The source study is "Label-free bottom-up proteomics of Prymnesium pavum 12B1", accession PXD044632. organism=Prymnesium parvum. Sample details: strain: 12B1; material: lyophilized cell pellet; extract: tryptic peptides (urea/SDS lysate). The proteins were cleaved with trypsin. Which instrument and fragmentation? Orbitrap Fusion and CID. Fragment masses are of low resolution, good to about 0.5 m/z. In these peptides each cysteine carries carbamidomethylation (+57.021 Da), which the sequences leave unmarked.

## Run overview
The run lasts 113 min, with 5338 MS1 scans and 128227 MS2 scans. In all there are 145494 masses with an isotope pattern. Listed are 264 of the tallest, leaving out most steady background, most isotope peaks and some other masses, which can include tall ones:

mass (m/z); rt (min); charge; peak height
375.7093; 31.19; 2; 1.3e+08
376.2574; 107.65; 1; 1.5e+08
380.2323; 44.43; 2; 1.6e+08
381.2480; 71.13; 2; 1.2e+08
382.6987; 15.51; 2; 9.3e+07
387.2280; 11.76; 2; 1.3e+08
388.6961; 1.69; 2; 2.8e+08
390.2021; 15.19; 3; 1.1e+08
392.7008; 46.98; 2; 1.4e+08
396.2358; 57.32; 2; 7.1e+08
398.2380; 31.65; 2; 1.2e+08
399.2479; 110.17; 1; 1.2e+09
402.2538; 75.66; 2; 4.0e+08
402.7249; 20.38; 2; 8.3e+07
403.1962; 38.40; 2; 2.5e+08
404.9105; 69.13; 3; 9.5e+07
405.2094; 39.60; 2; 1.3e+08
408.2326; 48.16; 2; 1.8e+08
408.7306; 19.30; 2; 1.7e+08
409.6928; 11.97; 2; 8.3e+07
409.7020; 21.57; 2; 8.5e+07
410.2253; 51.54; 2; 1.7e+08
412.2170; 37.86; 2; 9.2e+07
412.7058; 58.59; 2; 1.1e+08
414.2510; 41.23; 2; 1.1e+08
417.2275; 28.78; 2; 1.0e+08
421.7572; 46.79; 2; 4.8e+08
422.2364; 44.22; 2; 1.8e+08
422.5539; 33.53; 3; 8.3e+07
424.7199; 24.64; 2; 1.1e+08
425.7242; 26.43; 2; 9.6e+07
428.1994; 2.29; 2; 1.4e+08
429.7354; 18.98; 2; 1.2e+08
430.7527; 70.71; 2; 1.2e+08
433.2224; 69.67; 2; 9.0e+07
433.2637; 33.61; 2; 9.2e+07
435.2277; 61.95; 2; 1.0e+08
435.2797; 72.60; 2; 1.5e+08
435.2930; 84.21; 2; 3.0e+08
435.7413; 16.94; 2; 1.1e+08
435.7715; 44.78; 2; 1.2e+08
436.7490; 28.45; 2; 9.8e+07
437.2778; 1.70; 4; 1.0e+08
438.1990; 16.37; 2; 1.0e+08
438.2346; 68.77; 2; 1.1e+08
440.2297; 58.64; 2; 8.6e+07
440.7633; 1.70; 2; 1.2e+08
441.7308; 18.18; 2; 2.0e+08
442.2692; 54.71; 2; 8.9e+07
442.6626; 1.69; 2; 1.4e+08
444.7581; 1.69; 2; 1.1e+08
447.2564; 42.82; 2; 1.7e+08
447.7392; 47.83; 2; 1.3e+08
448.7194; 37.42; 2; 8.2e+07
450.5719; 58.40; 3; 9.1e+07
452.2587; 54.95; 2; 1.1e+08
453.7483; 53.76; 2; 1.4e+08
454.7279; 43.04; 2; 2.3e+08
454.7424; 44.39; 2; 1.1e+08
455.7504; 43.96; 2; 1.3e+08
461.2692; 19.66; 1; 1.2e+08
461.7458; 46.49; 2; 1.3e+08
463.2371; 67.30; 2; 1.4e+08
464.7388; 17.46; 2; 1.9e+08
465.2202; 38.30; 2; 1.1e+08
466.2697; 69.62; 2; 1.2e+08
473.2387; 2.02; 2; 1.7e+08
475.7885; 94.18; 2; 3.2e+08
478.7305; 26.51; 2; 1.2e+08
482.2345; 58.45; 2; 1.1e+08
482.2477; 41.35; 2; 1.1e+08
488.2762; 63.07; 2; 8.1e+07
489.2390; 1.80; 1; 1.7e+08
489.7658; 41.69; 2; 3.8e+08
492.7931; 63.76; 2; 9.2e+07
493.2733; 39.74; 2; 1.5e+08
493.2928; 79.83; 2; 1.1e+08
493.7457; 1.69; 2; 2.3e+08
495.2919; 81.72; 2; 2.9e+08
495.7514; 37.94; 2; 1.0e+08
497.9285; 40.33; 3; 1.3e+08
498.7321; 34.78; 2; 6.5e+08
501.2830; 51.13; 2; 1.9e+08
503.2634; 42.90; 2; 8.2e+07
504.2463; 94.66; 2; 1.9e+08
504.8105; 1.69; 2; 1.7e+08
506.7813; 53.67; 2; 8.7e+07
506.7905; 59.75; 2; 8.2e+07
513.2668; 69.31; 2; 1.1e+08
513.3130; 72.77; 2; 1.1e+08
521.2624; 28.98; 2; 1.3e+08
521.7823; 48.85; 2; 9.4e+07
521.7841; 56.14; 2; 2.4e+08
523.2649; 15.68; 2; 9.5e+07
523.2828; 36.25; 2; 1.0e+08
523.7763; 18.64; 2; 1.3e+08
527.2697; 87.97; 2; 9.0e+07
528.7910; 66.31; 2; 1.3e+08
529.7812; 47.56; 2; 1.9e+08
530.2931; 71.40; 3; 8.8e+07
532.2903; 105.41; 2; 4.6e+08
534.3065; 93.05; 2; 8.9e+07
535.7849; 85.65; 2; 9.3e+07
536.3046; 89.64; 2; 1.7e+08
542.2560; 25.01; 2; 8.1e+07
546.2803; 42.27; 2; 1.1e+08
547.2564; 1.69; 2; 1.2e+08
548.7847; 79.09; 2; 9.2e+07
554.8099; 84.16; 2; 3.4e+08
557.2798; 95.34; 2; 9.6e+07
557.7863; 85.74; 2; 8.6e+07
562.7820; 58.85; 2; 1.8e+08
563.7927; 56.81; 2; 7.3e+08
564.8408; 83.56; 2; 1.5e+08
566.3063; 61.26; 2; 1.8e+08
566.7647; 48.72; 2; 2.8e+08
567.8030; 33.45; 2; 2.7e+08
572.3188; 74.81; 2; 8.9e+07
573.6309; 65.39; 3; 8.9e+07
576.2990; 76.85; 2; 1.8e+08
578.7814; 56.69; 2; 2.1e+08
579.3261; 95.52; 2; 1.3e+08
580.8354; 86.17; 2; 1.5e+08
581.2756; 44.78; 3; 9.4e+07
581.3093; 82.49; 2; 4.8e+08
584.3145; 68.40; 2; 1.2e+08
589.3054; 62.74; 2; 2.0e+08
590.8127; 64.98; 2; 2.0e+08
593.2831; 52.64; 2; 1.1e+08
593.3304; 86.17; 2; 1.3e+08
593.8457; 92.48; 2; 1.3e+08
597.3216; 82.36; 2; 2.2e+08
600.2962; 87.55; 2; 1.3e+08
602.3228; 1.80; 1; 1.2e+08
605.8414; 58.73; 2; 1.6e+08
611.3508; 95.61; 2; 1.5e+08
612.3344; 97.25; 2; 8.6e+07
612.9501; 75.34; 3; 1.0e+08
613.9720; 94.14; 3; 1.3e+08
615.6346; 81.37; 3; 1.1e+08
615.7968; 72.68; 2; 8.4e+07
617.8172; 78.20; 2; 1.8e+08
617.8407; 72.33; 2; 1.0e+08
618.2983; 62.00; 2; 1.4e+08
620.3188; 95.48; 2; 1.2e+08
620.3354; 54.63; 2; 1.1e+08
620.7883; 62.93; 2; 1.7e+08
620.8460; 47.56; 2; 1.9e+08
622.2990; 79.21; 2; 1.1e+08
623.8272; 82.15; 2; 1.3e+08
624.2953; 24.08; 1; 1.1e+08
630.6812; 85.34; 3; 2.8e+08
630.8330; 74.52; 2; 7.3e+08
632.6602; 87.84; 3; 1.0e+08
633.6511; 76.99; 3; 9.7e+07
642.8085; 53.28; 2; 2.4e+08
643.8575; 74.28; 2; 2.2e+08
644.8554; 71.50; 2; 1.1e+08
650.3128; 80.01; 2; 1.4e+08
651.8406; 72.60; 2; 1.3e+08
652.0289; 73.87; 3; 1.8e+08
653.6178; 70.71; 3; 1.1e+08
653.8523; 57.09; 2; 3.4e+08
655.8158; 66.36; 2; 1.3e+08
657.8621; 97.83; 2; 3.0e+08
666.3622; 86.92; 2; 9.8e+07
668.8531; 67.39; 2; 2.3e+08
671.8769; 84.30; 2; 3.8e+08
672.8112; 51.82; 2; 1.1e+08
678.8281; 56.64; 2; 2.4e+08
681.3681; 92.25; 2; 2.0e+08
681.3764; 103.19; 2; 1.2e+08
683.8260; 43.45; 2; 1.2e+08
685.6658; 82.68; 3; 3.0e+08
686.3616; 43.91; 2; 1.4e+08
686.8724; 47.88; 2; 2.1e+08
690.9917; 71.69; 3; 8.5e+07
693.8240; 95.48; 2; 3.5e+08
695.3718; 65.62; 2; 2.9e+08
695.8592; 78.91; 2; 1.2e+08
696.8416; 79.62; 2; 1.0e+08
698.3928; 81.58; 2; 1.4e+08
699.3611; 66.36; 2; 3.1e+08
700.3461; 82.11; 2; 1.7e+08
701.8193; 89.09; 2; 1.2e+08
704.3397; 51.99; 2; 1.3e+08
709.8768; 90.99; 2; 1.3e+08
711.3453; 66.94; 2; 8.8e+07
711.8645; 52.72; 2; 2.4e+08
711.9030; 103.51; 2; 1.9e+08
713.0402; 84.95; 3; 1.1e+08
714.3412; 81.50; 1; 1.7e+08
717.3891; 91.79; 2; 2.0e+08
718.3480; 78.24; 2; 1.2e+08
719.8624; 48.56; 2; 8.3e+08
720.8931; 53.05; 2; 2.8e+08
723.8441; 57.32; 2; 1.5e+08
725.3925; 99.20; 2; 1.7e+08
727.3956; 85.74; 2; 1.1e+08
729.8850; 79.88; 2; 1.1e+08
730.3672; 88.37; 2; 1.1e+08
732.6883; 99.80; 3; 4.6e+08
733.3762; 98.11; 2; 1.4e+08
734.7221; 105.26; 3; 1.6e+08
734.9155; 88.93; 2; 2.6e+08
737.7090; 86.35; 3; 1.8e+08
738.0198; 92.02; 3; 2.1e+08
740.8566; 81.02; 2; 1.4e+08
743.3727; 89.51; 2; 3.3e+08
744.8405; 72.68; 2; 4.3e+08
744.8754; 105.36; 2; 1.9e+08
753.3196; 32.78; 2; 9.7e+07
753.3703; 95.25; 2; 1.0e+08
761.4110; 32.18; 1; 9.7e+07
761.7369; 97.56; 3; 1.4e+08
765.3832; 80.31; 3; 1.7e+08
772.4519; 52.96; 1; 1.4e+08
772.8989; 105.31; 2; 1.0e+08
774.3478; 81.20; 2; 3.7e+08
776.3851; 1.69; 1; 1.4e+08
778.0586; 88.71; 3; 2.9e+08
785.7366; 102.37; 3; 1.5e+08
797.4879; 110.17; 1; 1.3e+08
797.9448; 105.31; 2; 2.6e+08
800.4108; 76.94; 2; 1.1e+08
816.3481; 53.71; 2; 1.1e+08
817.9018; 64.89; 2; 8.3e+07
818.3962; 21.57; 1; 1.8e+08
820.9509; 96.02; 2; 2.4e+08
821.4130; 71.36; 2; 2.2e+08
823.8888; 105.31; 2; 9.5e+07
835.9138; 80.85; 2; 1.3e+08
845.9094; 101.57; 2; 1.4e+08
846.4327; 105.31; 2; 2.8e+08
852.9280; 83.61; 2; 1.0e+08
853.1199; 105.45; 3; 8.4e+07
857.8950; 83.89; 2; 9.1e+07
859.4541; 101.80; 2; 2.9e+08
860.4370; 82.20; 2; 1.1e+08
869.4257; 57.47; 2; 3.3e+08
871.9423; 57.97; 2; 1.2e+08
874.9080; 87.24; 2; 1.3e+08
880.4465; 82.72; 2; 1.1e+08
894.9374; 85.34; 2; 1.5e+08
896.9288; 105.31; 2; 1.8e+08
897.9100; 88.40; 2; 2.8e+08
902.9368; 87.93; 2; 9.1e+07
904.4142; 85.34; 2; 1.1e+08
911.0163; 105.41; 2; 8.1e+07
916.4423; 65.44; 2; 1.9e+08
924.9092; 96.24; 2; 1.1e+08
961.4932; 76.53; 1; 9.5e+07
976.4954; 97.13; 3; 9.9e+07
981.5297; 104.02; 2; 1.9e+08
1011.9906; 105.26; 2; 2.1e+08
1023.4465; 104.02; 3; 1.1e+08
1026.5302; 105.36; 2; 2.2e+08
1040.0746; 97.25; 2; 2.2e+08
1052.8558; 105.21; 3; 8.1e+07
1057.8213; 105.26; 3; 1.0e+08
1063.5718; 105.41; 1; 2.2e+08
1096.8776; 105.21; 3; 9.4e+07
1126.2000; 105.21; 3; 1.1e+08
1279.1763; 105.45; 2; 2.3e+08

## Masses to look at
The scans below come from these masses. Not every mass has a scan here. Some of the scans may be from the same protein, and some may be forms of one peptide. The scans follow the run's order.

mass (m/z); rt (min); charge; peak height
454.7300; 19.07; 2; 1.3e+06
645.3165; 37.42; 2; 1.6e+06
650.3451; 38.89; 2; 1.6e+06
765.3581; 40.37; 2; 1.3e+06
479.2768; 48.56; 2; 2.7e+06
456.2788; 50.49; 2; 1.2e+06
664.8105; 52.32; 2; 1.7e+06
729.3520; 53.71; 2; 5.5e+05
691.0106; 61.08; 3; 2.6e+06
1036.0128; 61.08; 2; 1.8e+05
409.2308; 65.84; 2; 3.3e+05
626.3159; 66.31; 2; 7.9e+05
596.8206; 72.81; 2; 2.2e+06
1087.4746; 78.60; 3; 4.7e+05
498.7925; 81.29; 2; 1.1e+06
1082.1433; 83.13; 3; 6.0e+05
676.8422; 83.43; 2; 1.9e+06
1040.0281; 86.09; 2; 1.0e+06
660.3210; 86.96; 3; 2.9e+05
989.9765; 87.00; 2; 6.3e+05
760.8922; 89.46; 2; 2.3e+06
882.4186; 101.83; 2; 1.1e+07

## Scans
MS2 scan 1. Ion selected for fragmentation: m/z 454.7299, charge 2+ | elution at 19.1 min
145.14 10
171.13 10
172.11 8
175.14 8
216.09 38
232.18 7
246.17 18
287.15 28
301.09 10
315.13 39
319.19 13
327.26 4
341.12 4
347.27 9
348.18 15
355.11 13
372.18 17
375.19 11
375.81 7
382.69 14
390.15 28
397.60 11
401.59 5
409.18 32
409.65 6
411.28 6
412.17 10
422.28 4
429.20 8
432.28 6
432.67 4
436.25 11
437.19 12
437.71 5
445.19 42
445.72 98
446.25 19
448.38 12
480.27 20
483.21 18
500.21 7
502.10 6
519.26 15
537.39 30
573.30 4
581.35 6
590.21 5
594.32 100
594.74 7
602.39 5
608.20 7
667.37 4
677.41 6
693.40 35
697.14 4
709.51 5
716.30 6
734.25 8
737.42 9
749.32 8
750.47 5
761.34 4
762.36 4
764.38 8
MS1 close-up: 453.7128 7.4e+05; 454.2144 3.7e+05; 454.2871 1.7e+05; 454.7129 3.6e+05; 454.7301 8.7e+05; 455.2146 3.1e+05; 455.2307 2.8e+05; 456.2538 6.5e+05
Call: SGAVNAYAR
Confidence: 0.99
Protein: Uncharacterized protein (AB1Y20_022144, A0AB34JHY9)
Peak identities:
145.14 → b2
175.14 → y1
216.09 → b3
246.17 → y2
287.15 → a4
315.13 → b4
347.27 → y6++
382.69 → y7++
409.18 → y3
412.17 → b5-NH3
429.20 → b5
445.72 → precursor-H2O++
480.27 → y4
483.21 → b6-NH3
500.21 → b6
594.32 → y5
693.40 → y6
716.30 → b8-H2O
734.25 → b8
764.38 → y7

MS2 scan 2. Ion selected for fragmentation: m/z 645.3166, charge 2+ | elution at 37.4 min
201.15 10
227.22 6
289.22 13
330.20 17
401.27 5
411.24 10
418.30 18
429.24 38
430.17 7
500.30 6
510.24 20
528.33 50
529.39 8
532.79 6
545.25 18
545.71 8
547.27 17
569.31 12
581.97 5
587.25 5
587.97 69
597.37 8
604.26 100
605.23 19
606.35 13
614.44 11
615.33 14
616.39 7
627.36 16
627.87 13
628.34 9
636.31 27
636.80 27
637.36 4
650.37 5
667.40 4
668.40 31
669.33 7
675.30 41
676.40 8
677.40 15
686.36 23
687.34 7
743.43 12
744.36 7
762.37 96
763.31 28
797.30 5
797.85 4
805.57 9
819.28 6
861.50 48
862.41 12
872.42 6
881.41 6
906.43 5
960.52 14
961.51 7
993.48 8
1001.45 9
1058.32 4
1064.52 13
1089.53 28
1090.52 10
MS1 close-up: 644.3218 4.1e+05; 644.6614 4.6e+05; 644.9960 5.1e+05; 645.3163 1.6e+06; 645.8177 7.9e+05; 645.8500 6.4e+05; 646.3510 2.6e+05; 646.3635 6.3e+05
Call: TVEVVSAGEEGGR
Confidence: 0.99
Protein: Mannosyltransferase (AB1Y20_017090, A0AB34I9Z0)
Peak identities:
201.15 → b2
289.22 → y3
330.20 → b3
411.24 → b4-H2O
418.30 → y4
429.24 → b4
430.17 → b4 iso1
500.30 → a5
510.24 → b5-H2O
528.33 → b5
529.39 → b5 iso1
545.25 → y11++
547.27 → y5
587.25 → y6-NH3
597.37 → b6-H2O
604.26 → y6
605.23 → y6 iso1
615.33 → b6
616.39 → b6 iso1
636.31 → precursor-H2O++
668.40 → b7-H2O
669.33 → b7-H2O iso1
675.30 → y7
676.40 → y7 iso1
686.36 → b7
687.34 → b7 iso1
743.43 → b8
762.37 → y8
763.31 → y8 iso1
861.50 → y9
862.41 → y9 iso1
872.42 → b9
960.52 → y10
961.51 → y10 iso1
1001.45 → b10
1089.53 → y11
1090.52 → y11 iso1

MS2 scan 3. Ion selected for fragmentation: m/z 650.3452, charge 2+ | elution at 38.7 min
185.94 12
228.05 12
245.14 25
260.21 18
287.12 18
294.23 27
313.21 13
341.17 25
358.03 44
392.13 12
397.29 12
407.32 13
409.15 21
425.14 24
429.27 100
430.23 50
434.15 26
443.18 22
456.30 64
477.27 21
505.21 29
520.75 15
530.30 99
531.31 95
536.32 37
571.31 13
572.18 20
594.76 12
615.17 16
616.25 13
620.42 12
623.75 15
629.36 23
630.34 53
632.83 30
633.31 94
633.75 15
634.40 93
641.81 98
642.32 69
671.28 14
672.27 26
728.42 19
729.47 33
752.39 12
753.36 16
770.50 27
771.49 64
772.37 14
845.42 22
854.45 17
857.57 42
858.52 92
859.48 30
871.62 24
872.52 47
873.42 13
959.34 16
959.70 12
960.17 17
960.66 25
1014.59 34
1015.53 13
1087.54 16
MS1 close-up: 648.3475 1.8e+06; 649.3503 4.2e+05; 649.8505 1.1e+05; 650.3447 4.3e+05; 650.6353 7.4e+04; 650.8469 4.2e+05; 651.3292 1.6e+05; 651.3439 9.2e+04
Call: ASGAGVEVVTPQGK
Confidence: 0.99
Protein: DUF4200 domain-containing protein (AB1Y20_016760, A0AB34I8U0)
Peak identities:
287.12 → b4
425.14 → b6-H2O
429.27 → y4
443.18 → b6
530.30 → y5
571.31 → y12++
572.18 → b7
615.17 → y13++
629.36 → y6
641.81 → precursor-H2O++
671.28 → b8
728.42 → y7
752.39 → b9-H2O
770.50 → b9
857.57 → y8
871.62 → b10

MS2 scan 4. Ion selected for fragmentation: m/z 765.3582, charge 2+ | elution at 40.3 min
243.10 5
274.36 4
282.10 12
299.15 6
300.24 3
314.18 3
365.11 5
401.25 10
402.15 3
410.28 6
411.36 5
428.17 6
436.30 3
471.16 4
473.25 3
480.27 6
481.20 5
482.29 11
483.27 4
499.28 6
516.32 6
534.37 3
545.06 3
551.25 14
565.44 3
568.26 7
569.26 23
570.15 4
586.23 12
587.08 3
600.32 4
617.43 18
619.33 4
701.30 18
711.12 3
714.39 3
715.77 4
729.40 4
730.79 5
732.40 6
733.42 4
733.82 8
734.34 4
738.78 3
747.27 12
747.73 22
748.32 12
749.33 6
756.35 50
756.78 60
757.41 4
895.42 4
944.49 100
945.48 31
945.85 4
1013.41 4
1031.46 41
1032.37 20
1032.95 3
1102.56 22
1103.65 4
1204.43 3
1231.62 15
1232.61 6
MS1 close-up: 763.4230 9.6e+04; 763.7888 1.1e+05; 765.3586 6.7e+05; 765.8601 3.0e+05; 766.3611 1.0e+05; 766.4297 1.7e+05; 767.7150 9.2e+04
Call: QGLEASPDDTNQVR
Confidence: 0.99
Protein: Mannosyltransferase (AB1Y20_017090, A0AB34I9Z0)
Peak identities:
274.36 → y2
282.10 → b3-NH3
299.15 → b3
410.28 → b4-H2O
428.17 → b4
482.29 → b5-NH3
483.27 → b5-NH3 iso1
516.32 → y4
568.26 → b6-H2O
569.26 → b6-NH3
570.15 → b6-NH3 iso1
586.23 → b6
587.08 → b6 iso1
600.32 → y5-NH3
617.43 → y5
701.30 → y13++
714.39 → y6-H2O
732.40 → y6
756.78 → precursor-H2O++
895.42 → b9-H2O
944.49 → y8
945.48 → y8 iso1
1013.41 → y9-H2O
1031.46 → y9
1032.37 → y9 iso1
1102.56 → y10
1103.65 → y10 iso1
1231.62 → y11
1232.61 → y11 iso1

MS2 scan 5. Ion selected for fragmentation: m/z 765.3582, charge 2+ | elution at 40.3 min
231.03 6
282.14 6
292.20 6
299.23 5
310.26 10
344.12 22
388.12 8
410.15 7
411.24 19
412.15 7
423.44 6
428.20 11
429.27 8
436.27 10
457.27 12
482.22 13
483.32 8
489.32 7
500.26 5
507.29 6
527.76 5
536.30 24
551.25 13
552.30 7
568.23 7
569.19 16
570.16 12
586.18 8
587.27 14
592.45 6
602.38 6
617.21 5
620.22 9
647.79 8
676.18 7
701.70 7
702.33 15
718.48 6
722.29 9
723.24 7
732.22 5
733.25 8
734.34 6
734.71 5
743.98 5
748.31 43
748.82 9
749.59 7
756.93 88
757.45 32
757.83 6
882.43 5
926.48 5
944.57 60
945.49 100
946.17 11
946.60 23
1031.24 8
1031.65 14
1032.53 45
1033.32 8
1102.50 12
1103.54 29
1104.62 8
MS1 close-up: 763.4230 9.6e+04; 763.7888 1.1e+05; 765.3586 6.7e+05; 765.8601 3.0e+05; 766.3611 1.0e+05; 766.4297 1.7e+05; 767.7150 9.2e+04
Same precursor as scan 4 and at about the same time. The peaks in common include that scan's b3, b4, b6, y5, y6, y8, y9 and y10.
Call: QGLEASPDDTNQVR
Confidence: 0.99
Protein: Mannosyltransferase (AB1Y20_017090, A0AB34I9Z0)
Peak identities:
282.14 → b3-NH3
299.23 → b3
410.15 → b4-H2O
411.24 → b4-NH3
412.15 → b4-NH3 iso1
428.20 → b4
482.22 → b5-NH3
568.23 → b6-H2O
569.19 → b6-NH3
586.18 → b6
617.21 → y5
732.22 → y6
926.48 → y8-H2O
944.57 → y8
1031.65 → y9
1102.50 → y10

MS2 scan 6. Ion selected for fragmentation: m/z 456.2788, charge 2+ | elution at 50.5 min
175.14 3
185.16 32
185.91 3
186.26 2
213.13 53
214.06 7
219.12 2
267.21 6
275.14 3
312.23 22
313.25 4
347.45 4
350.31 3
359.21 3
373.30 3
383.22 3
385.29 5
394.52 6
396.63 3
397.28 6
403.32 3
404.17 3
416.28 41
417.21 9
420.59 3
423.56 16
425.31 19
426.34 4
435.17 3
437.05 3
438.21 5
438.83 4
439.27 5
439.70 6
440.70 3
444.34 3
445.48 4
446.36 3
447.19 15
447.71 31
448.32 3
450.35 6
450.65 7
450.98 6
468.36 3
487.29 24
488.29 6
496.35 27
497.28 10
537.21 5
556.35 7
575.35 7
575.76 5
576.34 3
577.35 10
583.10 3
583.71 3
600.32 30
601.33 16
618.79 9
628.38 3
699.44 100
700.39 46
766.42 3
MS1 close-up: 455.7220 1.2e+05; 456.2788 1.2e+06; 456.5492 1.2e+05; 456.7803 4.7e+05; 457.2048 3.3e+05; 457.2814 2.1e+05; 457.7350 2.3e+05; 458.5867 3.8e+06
Call: VLVLAGPDK
Confidence: 0.99
Protein: Uncharacterized protein (AB1Y20_022144, A0AB34JHY9)
Peak identities:
185.16 → a2
213.13 → b2
312.23 → b3
359.21 → y3
416.28 → y4
417.21 → y4 iso1
425.31 → b4
426.34 → b4 iso1
447.71 → precursor-H2O++
468.36 → a5
487.29 → y5
488.29 → y5 iso1
496.35 → b5
497.28 → b5 iso1
600.32 → y6
699.44 → y7
700.39 → y7 iso1

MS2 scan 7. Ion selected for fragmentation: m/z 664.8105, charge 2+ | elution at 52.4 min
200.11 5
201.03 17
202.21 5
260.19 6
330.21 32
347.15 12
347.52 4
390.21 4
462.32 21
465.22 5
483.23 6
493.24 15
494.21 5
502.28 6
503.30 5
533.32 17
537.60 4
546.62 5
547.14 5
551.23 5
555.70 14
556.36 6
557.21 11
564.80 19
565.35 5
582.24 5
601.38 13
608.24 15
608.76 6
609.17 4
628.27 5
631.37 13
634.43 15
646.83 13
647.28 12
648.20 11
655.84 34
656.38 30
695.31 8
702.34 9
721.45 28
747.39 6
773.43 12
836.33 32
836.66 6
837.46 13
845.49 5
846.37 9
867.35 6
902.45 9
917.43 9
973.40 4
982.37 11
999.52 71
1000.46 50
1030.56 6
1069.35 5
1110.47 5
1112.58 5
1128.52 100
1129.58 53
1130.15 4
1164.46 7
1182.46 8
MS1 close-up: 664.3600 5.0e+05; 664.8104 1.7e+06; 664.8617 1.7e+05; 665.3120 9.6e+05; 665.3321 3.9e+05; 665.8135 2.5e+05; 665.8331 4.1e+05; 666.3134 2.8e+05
Call: SIEYDSTADSIK
Confidence: 0.99
Protein: Uncharacterized protein (AB1Y20_019146, A0AB34JQL5)
Peak identities:
201.03 → b2
260.19 → y2
330.21 → b3
347.15 → y3
462.32 → y4
465.22 → a4
493.24 → b4
494.21 → b4 iso1
533.32 → y5
564.80 → y10++
608.24 → b5
634.43 → y6
655.84 → precursor-H2O++
695.31 → b6
721.45 → y7
836.33 → y8
867.35 → b8
982.37 → b9
999.52 → y9
1000.46 → y9 iso1
1069.35 → b10
1110.47 → y10-H2O
1128.52 → y10
1129.58 → y10 iso1
1164.46 → b11-H2O
1182.46 → b11

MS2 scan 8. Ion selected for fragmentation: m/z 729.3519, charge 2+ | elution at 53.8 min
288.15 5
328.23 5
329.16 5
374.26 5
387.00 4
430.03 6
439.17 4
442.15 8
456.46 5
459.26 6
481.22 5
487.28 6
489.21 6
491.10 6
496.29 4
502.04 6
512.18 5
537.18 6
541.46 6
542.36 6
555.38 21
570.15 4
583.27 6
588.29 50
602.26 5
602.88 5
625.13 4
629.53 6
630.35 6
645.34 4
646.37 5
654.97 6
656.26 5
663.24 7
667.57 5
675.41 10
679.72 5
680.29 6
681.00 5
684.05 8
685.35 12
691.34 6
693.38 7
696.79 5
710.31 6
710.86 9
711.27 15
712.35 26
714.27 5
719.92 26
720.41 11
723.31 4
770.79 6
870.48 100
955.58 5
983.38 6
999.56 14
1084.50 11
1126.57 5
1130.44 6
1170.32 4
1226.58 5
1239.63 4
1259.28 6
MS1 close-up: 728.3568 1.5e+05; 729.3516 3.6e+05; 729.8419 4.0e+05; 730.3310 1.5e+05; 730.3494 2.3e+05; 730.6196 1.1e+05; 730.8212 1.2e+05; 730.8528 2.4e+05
Call: VVEMEPGNVEAAGR
Confidence: 0.99
Protein: Uncharacterized protein (AB1Y20_004127, A0AB34J6K5)
Peak identities:
328.23 → b3
374.26 → y4
459.26 → b4
588.29 → b5
602.26 → y6
685.35 → b6
720.41 → precursor-H2O++
870.48 → y9
955.58 → b9
999.56 → y10
1084.50 → b10
1226.58 → b12

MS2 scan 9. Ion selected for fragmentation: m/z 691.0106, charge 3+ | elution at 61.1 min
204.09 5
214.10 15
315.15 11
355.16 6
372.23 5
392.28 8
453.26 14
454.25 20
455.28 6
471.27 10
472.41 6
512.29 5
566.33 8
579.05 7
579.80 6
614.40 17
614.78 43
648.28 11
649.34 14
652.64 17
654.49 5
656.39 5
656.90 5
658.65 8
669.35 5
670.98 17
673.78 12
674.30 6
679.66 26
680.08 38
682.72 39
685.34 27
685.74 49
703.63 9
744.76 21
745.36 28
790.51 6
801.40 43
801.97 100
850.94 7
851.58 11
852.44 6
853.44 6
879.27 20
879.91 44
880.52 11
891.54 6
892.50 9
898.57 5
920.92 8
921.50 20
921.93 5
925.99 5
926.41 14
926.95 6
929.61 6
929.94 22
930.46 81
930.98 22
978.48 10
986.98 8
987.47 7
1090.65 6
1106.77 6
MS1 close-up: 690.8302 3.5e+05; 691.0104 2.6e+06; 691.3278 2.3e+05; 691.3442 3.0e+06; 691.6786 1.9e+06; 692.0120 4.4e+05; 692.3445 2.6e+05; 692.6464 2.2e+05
Call: VNTGVLTTEGAGHSVISEDGK
Confidence: 0.99
Protein: Uncharacterized protein (AB1Y20_007018, A0AB34J041)
Peak identities:
204.09 → y2
214.10 → b2
315.15 → b3
355.16 → b4-NH3
372.23 → b4
453.26 → b5-H2O
454.25 → b5-NH3
455.28 → b5-NH3 iso1
471.27 → b5
566.33 → b6-H2O
579.05 → y12++
648.28 → y6
703.63 → b15-H2O++
744.76 → y15++
879.27 → y18++
898.57 → b9-NH3
929.94 → y19++
986.98 → y20++

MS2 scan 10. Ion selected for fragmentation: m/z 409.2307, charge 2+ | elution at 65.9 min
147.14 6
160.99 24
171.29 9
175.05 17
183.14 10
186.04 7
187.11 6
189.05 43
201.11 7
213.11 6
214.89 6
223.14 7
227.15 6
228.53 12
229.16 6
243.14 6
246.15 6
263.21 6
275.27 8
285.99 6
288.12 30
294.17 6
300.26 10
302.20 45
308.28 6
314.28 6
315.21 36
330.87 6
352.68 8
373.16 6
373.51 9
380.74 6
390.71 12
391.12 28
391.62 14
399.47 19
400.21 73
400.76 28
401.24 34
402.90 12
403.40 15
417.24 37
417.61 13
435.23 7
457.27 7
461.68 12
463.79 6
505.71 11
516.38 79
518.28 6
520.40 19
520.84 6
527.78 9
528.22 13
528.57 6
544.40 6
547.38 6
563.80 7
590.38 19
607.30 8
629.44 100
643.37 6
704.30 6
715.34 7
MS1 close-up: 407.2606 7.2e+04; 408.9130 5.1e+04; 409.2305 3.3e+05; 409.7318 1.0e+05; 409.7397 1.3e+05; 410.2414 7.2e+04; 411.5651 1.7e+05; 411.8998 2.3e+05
Call: GMLVELR
Confidence: 0.95
Protein: Uncharacterized protein (AB1Y20_004127, A0AB34J6K5)
Peak identities:
160.99 → a2
175.05 → y1
189.05 → b2
288.12 → y2
302.20 → b3
315.21 → y5++
380.74 → y6++
400.21 → precursor-H2O++
417.24 → y3
516.38 → y4
629.44 → y5
643.37 → b6

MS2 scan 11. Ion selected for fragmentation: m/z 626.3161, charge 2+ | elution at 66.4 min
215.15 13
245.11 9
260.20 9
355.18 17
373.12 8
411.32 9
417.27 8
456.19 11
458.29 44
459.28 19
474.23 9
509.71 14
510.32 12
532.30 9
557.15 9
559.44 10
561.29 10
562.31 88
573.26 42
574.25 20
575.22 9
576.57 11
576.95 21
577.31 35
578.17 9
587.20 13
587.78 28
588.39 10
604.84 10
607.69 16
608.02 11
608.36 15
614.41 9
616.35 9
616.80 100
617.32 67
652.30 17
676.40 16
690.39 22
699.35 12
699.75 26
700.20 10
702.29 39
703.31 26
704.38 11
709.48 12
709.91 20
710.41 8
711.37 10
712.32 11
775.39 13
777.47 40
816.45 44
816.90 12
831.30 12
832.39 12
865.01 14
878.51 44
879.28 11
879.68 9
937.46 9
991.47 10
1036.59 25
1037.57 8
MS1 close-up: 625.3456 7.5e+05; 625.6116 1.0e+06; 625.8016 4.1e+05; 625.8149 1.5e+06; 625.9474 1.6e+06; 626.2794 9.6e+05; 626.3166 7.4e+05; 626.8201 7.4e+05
Call: VDSATSMDLAIK with an M+1 precursor
Confidence: 0.99
Protein: Uncharacterized protein (AB1Y20_019146, A0AB34JQL5)
Peak identities:
215.15 → b2
260.20 → y2
355.18 → b4-H2O
373.12 → b4
456.19 → b5-H2O
474.23 → b5
559.44 → y5
561.29 → b6
576.57 → y11++
616.80 → precursor-H2O++
690.39 → y6
777.47 → y7
878.51 → y8
991.47 → b10
1036.59 → y10
1037.57 → y10 iso1

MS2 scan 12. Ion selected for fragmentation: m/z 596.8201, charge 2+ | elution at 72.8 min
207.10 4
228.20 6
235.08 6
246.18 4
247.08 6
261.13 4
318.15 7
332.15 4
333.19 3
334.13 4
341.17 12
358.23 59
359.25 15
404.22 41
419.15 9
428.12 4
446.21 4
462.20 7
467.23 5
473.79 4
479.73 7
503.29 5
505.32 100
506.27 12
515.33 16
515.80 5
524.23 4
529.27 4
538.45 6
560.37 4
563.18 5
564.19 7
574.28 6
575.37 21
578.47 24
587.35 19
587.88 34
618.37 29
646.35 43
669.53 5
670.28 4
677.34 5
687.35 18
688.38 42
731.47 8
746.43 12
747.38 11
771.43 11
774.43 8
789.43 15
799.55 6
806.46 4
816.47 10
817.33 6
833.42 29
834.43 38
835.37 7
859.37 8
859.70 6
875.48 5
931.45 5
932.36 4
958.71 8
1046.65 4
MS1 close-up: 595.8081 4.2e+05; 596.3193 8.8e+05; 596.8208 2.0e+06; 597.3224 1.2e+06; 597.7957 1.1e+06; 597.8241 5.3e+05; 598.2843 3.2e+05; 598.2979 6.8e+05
Call: GSTISQIFPGGK with an M+1 precursor
Confidence: 0.99
Protein: Peptidyl-prolyl cis-trans isomerase (AB1Y20_017400, A0AB34JLM1)
Peak identities:
228.20 → b3-H2O
246.18 → b3
261.13 → y3
341.17 → b4-H2O or y4-NH3
358.23 → y4
446.21 → b5
473.79 → y9++
505.32 → y5
506.27 → y5 iso1
515.33 → y10-H2O++
574.28 → b6
587.35 → precursor-H2O++
618.37 → y6
687.35 → b7
746.43 → y7
806.46 → a8
816.47 → b8-H2O or y8-NH3
833.42 → y8
834.43 → b8
835.37 → b8 iso1
931.45 → b9

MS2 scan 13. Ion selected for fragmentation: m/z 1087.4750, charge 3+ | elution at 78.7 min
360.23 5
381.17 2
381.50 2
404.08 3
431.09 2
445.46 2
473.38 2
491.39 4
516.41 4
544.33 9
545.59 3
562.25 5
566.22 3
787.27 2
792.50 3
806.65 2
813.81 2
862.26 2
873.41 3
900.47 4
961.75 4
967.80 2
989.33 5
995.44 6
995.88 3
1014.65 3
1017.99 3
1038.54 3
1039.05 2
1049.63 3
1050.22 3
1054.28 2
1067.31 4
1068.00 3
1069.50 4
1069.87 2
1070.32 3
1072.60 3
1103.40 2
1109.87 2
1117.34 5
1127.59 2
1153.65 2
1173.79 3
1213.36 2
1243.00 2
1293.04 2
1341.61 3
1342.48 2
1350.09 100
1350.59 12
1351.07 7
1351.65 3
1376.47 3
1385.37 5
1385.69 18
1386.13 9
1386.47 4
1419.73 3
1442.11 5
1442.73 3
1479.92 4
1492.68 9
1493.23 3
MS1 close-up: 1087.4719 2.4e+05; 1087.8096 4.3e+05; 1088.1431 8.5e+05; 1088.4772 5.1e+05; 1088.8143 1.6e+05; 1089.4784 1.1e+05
Call: LYTLAPQQIVSCDHTDM[+15.9949]GCNGGNTETAYK
Confidence: 0.90
Protein: Uncharacterized protein (AB1Y20_019146, A0AB34JQL5)
Peak identities:
360.23 → b3-H2O
381.17 → y3
491.39 → b4
544.33 → b5-H2O
562.25 → b5
1067.31 → y19++
1127.59 → b10
1350.09 → y24++
1385.69 → y25++
1442.11 → y26++
1492.68 → y27++

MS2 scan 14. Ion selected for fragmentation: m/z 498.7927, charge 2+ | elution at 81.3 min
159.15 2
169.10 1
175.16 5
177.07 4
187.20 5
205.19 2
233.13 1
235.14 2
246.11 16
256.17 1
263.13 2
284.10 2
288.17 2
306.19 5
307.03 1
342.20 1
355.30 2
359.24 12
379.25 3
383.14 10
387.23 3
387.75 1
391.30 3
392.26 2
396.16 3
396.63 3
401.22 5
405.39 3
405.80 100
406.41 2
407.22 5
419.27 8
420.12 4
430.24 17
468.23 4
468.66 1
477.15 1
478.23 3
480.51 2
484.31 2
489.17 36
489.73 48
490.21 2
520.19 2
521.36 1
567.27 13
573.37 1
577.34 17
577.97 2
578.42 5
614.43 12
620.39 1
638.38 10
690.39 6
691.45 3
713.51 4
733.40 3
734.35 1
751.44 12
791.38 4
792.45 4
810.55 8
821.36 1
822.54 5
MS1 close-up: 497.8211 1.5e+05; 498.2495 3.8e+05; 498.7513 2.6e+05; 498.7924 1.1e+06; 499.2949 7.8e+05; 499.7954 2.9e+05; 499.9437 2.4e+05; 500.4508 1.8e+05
Call: DAPVLAALAR
Confidence: 0.99
Protein: Mannosyltransferase (AB1Y20_017090, A0AB34I9Z0)
Peak identities:
175.16 → y1
187.20 → b2
246.11 → y2
355.30 → a4
359.24 → y3
383.14 → b4
405.80 → y8++
430.24 → y4
478.23 → b5-H2O
484.31 → y5-NH3
489.73 → precursor-H2O++
567.27 → b6
614.43 → y6
638.38 → b7
713.51 → y7
733.40 → b8-H2O
734.35 → b8-H2O iso1
751.44 → b8
810.55 → y8
822.54 → b9

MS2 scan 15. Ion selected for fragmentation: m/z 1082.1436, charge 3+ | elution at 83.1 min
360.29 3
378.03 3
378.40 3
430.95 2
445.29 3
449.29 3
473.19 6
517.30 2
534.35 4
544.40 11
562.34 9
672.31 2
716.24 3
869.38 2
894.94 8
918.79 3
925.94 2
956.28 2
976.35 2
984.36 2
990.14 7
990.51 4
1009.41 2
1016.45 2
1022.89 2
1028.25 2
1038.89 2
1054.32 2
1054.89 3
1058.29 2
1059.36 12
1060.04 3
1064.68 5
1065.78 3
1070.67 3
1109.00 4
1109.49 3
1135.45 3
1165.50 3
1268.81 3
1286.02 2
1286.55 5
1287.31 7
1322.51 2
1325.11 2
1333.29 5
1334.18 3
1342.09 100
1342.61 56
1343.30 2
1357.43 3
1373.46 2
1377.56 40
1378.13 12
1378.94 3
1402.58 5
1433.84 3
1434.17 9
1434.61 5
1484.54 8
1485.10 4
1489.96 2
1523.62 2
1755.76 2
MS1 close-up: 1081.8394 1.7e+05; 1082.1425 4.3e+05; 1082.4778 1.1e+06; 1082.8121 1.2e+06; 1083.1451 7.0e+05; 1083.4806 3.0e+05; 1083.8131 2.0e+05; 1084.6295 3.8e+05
Compared with scan 13, this peptide measures about 15.99 Da lighter. Shared peaks include scan 13's b5. Shifted by that mass, divided by the ion's charge: scan 13's y19++ to 1059.36, y24++ to 1342.09, y25++ to 1377.56, y26++ to 1434.17.
Call: LYTLAPQQIVSCDHTDMGCNGGNTETAYK
Confidence: 0.90
Protein: Uncharacterized protein (AB1Y20_019146, A0AB34JQL5)
Peak identities:
360.29 → b3-H2O
378.03 → b3
473.19 → b4-H2O
534.35 → a5
544.40 → b5-H2O
562.34 → b5
869.38 → y16-H2O++
894.94 → y24+++
1059.36 → y19++
1109.00 → y20++
1165.50 → y21++
1342.09 → y24++
1377.56 → y25++
1402.58 → y13
1434.17 → y26++
1755.76 → y16

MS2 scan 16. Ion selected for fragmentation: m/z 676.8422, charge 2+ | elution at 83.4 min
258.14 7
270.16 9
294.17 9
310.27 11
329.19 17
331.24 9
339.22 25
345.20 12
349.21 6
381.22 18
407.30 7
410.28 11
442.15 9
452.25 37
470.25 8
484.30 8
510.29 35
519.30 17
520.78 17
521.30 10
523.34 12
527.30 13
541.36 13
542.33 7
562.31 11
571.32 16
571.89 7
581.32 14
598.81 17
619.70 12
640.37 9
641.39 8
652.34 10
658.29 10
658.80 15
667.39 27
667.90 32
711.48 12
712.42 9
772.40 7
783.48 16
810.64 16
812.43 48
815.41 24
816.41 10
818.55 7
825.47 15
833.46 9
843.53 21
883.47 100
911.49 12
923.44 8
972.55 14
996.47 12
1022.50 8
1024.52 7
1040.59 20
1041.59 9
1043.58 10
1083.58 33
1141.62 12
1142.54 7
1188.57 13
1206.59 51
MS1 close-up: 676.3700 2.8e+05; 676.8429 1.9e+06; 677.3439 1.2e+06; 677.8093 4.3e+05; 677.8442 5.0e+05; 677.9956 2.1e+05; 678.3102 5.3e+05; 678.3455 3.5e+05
Call: GVISIACAAEAYK
Confidence: 0.99
Protein: Uncharacterized protein (AB1Y20_019146, A0AB34JQL5)
Peak identities:
270.16 → b3
310.27 → y2
329.19 → a4
339.22 → b4-H2O
381.22 → y3
452.25 → b5-H2O
470.25 → b5
510.29 → y4
523.34 → b6-H2O
541.36 → b6
581.32 → y5
652.34 → y6
667.90 → precursor-H2O++
772.40 → b8
812.43 → y7
825.47 → b9-H2O
843.53 → b9
883.47 → y8
972.55 → b10
996.47 → y9
1043.58 → b11
1083.58 → y10
1188.57 → b12-H2O
1206.59 → b12

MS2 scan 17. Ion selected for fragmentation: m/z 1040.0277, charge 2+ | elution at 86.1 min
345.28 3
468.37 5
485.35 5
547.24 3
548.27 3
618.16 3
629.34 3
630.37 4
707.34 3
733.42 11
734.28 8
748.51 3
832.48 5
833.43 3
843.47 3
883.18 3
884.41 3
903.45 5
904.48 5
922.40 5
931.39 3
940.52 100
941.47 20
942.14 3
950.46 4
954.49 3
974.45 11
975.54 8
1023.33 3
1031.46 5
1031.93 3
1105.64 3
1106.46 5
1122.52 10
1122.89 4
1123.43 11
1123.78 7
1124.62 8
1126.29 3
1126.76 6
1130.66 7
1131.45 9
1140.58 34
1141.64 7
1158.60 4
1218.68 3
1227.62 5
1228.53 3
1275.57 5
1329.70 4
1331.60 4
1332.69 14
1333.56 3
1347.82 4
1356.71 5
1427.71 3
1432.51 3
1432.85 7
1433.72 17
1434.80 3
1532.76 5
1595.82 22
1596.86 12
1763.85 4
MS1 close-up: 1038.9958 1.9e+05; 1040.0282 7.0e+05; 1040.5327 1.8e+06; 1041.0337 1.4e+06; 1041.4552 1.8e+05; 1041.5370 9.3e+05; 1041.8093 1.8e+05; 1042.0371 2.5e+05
Call: GTLLYVTGGSGVAAVDASDPTK
Confidence: 0.90
Protein: Uncharacterized protein (AB1Y20_007018, A0AB34J041)
Peak identities:
345.28 → y3
547.24 → y5
629.34 → b6-H2O
733.42 → y7
748.51 → b7
832.48 → y8
833.43 → y8 iso1
903.45 → y9
974.45 → y10
975.54 → y10 iso1
1105.64 → b12
1130.66 → y12
1158.60 → b13-H2O
1331.60 → y15
1432.85 → y16
1433.72 → a16
1532.76 → b17

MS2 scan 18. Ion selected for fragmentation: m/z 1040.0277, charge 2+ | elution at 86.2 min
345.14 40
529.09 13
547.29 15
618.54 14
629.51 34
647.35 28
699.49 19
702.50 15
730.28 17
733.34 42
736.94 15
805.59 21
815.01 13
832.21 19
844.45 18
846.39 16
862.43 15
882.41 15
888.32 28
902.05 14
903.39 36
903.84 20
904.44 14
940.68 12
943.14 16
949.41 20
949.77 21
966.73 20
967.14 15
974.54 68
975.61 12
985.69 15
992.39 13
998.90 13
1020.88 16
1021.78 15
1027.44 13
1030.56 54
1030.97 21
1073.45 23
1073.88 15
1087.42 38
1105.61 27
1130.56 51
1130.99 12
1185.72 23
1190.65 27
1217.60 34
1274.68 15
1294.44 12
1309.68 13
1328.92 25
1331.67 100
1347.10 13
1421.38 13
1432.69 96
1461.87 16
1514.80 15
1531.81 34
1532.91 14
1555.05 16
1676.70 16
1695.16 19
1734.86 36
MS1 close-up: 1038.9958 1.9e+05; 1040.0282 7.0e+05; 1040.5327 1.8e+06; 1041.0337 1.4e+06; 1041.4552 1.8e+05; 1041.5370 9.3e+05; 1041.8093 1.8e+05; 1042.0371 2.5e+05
The same precursor as scan 17 and at about the same time. Shared peaks include that scan's y3, y5, y7, y9, y10, y12, y15 and y16.
Call: GTLLYVTGGSGVAAVDASDPTK
Confidence: 0.99
Protein: Uncharacterized protein (AB1Y20_007018, A0AB34J041)
Peak identities:
345.14 → y3
547.29 → y5
647.35 → b6
733.34 → y7
805.59 → b8
844.45 → b9-H2O
862.43 → b9
903.39 → y9
949.41 → b10
974.54 → y10
975.61 → y10 iso1
1030.56 → precursor-H2O++
1073.45 → y11
1105.61 → b12
1130.56 → y12
1217.60 → y13
1274.68 → y14
1331.67 → y15
1432.69 → y16
1461.87 → b16
1514.80 → b17-H2O
1531.81 → y17
1532.91 → y17 iso1
1734.86 → b19

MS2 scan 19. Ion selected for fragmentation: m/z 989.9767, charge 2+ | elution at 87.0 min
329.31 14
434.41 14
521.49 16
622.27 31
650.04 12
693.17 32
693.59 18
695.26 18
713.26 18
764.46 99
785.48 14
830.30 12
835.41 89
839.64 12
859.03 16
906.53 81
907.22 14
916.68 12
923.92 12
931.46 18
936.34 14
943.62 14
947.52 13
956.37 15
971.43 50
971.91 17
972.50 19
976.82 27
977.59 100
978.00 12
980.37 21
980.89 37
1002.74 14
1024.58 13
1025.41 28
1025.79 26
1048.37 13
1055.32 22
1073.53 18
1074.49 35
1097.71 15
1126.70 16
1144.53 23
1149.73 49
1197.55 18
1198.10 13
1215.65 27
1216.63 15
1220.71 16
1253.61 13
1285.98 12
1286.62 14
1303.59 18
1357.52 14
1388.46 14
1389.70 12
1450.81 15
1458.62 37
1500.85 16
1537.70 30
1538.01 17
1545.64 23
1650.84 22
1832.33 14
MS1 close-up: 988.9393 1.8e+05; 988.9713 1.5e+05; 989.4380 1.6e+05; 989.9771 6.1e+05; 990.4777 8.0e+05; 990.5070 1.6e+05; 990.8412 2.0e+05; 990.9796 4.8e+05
Call: AQELSDDATAAAAAATSSISK
Confidence: 0.99
Protein: Uncharacterized protein (AB1Y20_022144, A0AB34JHY9)
Peak identities:
329.31 → b3 or y3-H2O
434.41 → y4
521.49 → y5
622.27 → y6
693.17 → y7
764.46 → y8
830.30 → b8
835.41 → y9
906.53 → y10
931.46 → b9
977.59 → y11
980.89 → precursor-H2O++
1048.37 → y12
1073.53 → b11
1144.53 → b12
1149.73 → y13
1197.55 → b13-H2O
1215.65 → b13
1216.63 → b13 iso1
1220.71 → y14
1286.62 → b14
1357.52 → b15
1450.81 → y16
1458.62 → b16
1537.70 → y17
1545.64 → b17
1650.84 → y18

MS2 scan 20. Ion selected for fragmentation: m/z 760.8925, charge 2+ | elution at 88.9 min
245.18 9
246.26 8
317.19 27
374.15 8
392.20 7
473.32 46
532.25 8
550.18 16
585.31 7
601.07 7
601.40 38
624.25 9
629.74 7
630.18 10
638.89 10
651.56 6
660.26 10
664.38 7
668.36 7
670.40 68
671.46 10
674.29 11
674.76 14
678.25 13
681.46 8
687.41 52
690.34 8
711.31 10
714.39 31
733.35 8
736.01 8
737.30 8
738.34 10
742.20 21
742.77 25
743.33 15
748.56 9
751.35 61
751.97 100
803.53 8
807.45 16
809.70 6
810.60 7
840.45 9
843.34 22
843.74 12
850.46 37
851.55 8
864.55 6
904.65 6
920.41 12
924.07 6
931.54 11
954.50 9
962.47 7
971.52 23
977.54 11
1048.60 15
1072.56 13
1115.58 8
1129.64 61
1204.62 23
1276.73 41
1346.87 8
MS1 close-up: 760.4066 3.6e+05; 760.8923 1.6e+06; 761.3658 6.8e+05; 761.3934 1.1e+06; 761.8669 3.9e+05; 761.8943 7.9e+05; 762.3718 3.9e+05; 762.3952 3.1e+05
Call: FPFGTQELQGVAAR
Confidence: 0.99
Protein: glycine--tRNA ligase (AB1Y20_013102, A0AB34IK99)
Peak identities:
245.18 → b2
317.19 → y3
374.15 → b3-H2O
392.20 → b3
473.32 → y5
532.25 → b5-H2O
550.18 → b5
601.40 → y6
638.89 → y12++
660.26 → b6-H2O
678.25 → b6
687.41 → y13++
714.39 → y7
751.97 → precursor-H2O++
807.45 → b7
843.34 → y8
920.41 → b8
954.50 → y9-NH3
971.52 → y9
1048.60 → b9
1072.56 → y10
1129.64 → y11
1204.62 → b11
1276.73 → y12
1346.87 → b13

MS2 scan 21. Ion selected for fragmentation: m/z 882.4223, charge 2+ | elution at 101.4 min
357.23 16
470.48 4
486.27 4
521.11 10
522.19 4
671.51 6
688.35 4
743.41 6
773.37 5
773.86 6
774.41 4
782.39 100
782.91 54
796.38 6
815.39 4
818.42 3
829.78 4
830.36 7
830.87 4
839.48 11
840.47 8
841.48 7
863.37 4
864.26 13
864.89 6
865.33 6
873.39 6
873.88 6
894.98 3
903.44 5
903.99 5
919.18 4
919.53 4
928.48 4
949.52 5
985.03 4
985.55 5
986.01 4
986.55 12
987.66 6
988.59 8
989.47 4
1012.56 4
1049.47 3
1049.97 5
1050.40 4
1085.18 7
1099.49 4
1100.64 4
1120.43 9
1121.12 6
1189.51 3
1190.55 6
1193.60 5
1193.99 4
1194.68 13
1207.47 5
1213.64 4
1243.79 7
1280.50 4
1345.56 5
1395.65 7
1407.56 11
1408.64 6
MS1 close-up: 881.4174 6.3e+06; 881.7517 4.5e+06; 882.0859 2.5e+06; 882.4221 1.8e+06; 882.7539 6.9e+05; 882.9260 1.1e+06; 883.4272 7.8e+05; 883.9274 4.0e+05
Call: SLPADSDEMFNSLPLK
Confidence: 0.99
Protein: DUF4200 domain-containing protein (AB1Y20_016760, A0AB34I8U0)
Peak identities:
357.23 → y3
470.48 → y4
671.51 → y6
782.39 → y14++
815.39 → b8
818.42 → y7
928.48 → b9-H2O
949.52 → y8
1189.51 → b11-H2O
1190.55 → b11-NH3
1193.60 → y10
1207.47 → b11
1280.50 → y11
1395.65 → y12
1407.56 → b13
1408.64 → b13 iso1

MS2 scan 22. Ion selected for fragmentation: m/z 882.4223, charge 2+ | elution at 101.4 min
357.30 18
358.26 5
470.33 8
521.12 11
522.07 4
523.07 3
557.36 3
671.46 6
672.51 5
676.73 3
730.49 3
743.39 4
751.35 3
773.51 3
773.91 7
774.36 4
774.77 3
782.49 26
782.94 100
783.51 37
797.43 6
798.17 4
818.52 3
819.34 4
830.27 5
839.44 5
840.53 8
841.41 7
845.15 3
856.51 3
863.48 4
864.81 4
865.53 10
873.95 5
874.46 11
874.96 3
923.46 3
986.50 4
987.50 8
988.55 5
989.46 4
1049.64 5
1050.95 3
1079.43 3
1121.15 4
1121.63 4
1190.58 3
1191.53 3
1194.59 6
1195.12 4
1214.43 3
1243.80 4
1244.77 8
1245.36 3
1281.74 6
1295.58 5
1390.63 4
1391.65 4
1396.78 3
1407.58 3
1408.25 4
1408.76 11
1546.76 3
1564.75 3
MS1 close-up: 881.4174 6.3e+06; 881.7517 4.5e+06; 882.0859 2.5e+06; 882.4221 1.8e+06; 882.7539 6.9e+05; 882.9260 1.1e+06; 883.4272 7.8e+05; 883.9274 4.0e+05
Same precursor as scan 21 and at about the same time. Shared peaks include scan 21's b13, y3, y4, y6, y7 and y14++.
Call: SLPADSDEMFNSLPLK
Confidence: 0.90
Protein: DUF4200 domain-containing protein (AB1Y20_016760, A0AB34I8U0)
Peak identities:
357.30 → y3
358.26 → y3 iso1
470.33 → y4
557.36 → y5
671.46 → y6
782.49 → y14++
797.43 → b8-H2O
818.52 → y7
1190.58 → b11-NH3
1390.63 → b13-NH3
1391.65 → b13-NH3 iso1
1407.58 → b13
1546.76 → y14-NH3

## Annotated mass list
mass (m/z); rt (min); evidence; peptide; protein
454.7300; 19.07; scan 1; SGAVNAYAR; Uncharacterized protein (A0AB34JHY9)
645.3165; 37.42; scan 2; TVEVVSAGEEGGR; Mannosyltransferase (A0AB34I9Z0)
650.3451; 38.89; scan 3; ASGAGVEVVTPQGK; DUF4200 domain-containing protein (A0AB34I8U0)
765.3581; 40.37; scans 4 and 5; QGLEASPDDTNQVR; Mannosyltransferase (A0AB34I9Z0)
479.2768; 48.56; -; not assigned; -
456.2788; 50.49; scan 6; VLVLAGPDK; Uncharacterized protein (A0AB34JHY9)
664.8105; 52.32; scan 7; SIEYDSTADSIK; Uncharacterized protein (A0AB34JQL5)
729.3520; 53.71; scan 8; VVEMEPGNVEAAGR; Uncharacterized protein (A0AB34J6K5)
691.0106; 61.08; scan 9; VNTGVLTTEGAGHSVISEDGK; Uncharacterized protein (A0AB34J041)
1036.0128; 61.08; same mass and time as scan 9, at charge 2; VNTGVLTTEGAGHSVISEDGK; Uncharacterized protein (A0AB34J041)
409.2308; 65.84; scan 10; GMLVELR; Uncharacterized protein (A0AB34J6K5)
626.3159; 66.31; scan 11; VDSATSMDLAIK with an M+1 precursor; Uncharacterized protein (A0AB34JQL5)
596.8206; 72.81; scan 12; GSTISQIFPGGK with an M+1 precursor; Peptidyl-prolyl cis-trans isomerase (A0AB34JLM1)
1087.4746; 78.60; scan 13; LYTLAPQQIVSCDHTDM[+15.9949]GCNGGNTETAYK; Uncharacterized protein (A0AB34JQL5)
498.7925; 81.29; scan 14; DAPVLAALAR; Mannosyltransferase (A0AB34I9Z0)
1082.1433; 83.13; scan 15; LYTLAPQQIVSCDHTDMGCNGGNTETAYK; Uncharacterized protein (A0AB34JQL5)
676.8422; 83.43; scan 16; GVISIACAAEAYK; Uncharacterized protein (A0AB34JQL5)
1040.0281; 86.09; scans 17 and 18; GTLLYVTGGSGVAAVDASDPTK; Uncharacterized protein (A0AB34J041)
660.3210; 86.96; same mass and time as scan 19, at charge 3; AQELSDDATAAAAAATSSISK; Uncharacterized protein (A0AB34JHY9)
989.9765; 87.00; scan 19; AQELSDDATAAAAAATSSISK; Uncharacterized protein (A0AB34JHY9)
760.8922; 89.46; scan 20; FPFGTQELQGVAAR; glycine--tRNA ligase (A0AB34IK99)
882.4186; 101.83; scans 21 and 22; SLPADSDEMFNSLPLK; DUF4200 domain-containing protein (A0AB34I8U0)

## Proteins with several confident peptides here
- Scans 1, 6 and 19: 3 peptides of Uncharacterized protein (AB1Y20_022144, A0AB34JHY9). These scans cover residues 113-133, 229-237 and 350-358 of its 399 residues.
- Scans 2, 4, 5 and 14: 3 peptides of Mannosyltransferase (AB1Y20_017090, A0AB34I9Z0). These scans cover residues 193-202, 206-218 and 286-299 of its 405 residues.
- Scans 3, 21 and 22: 2 peptides of DUF4200 domain-containing protein (AB1Y20_016760, A0AB34I8U0). These scans cover residues 64-77 and 447-462 of its 695 residues.
- Scans 7, 11, 13, 15 and 16: 4 peptides of Uncharacterized protein (AB1Y20_019146, A0AB34JQL5). These scans cover residues 39-63, 96-107 and 270-298 of its 447 residues.
- Scans 8 and 10: 2 peptides of Uncharacterized protein (AB1Y20_004127, A0AB34J6K5). These scans cover residues 151-164 and 949-955 of its 1170 residues.
- Scans 9, 17 and 18: 2 peptides of Uncharacterized protein (AB1Y20_007018, A0AB34J041). These scans cover residues 148-169 and 176-196 of its 367 residues.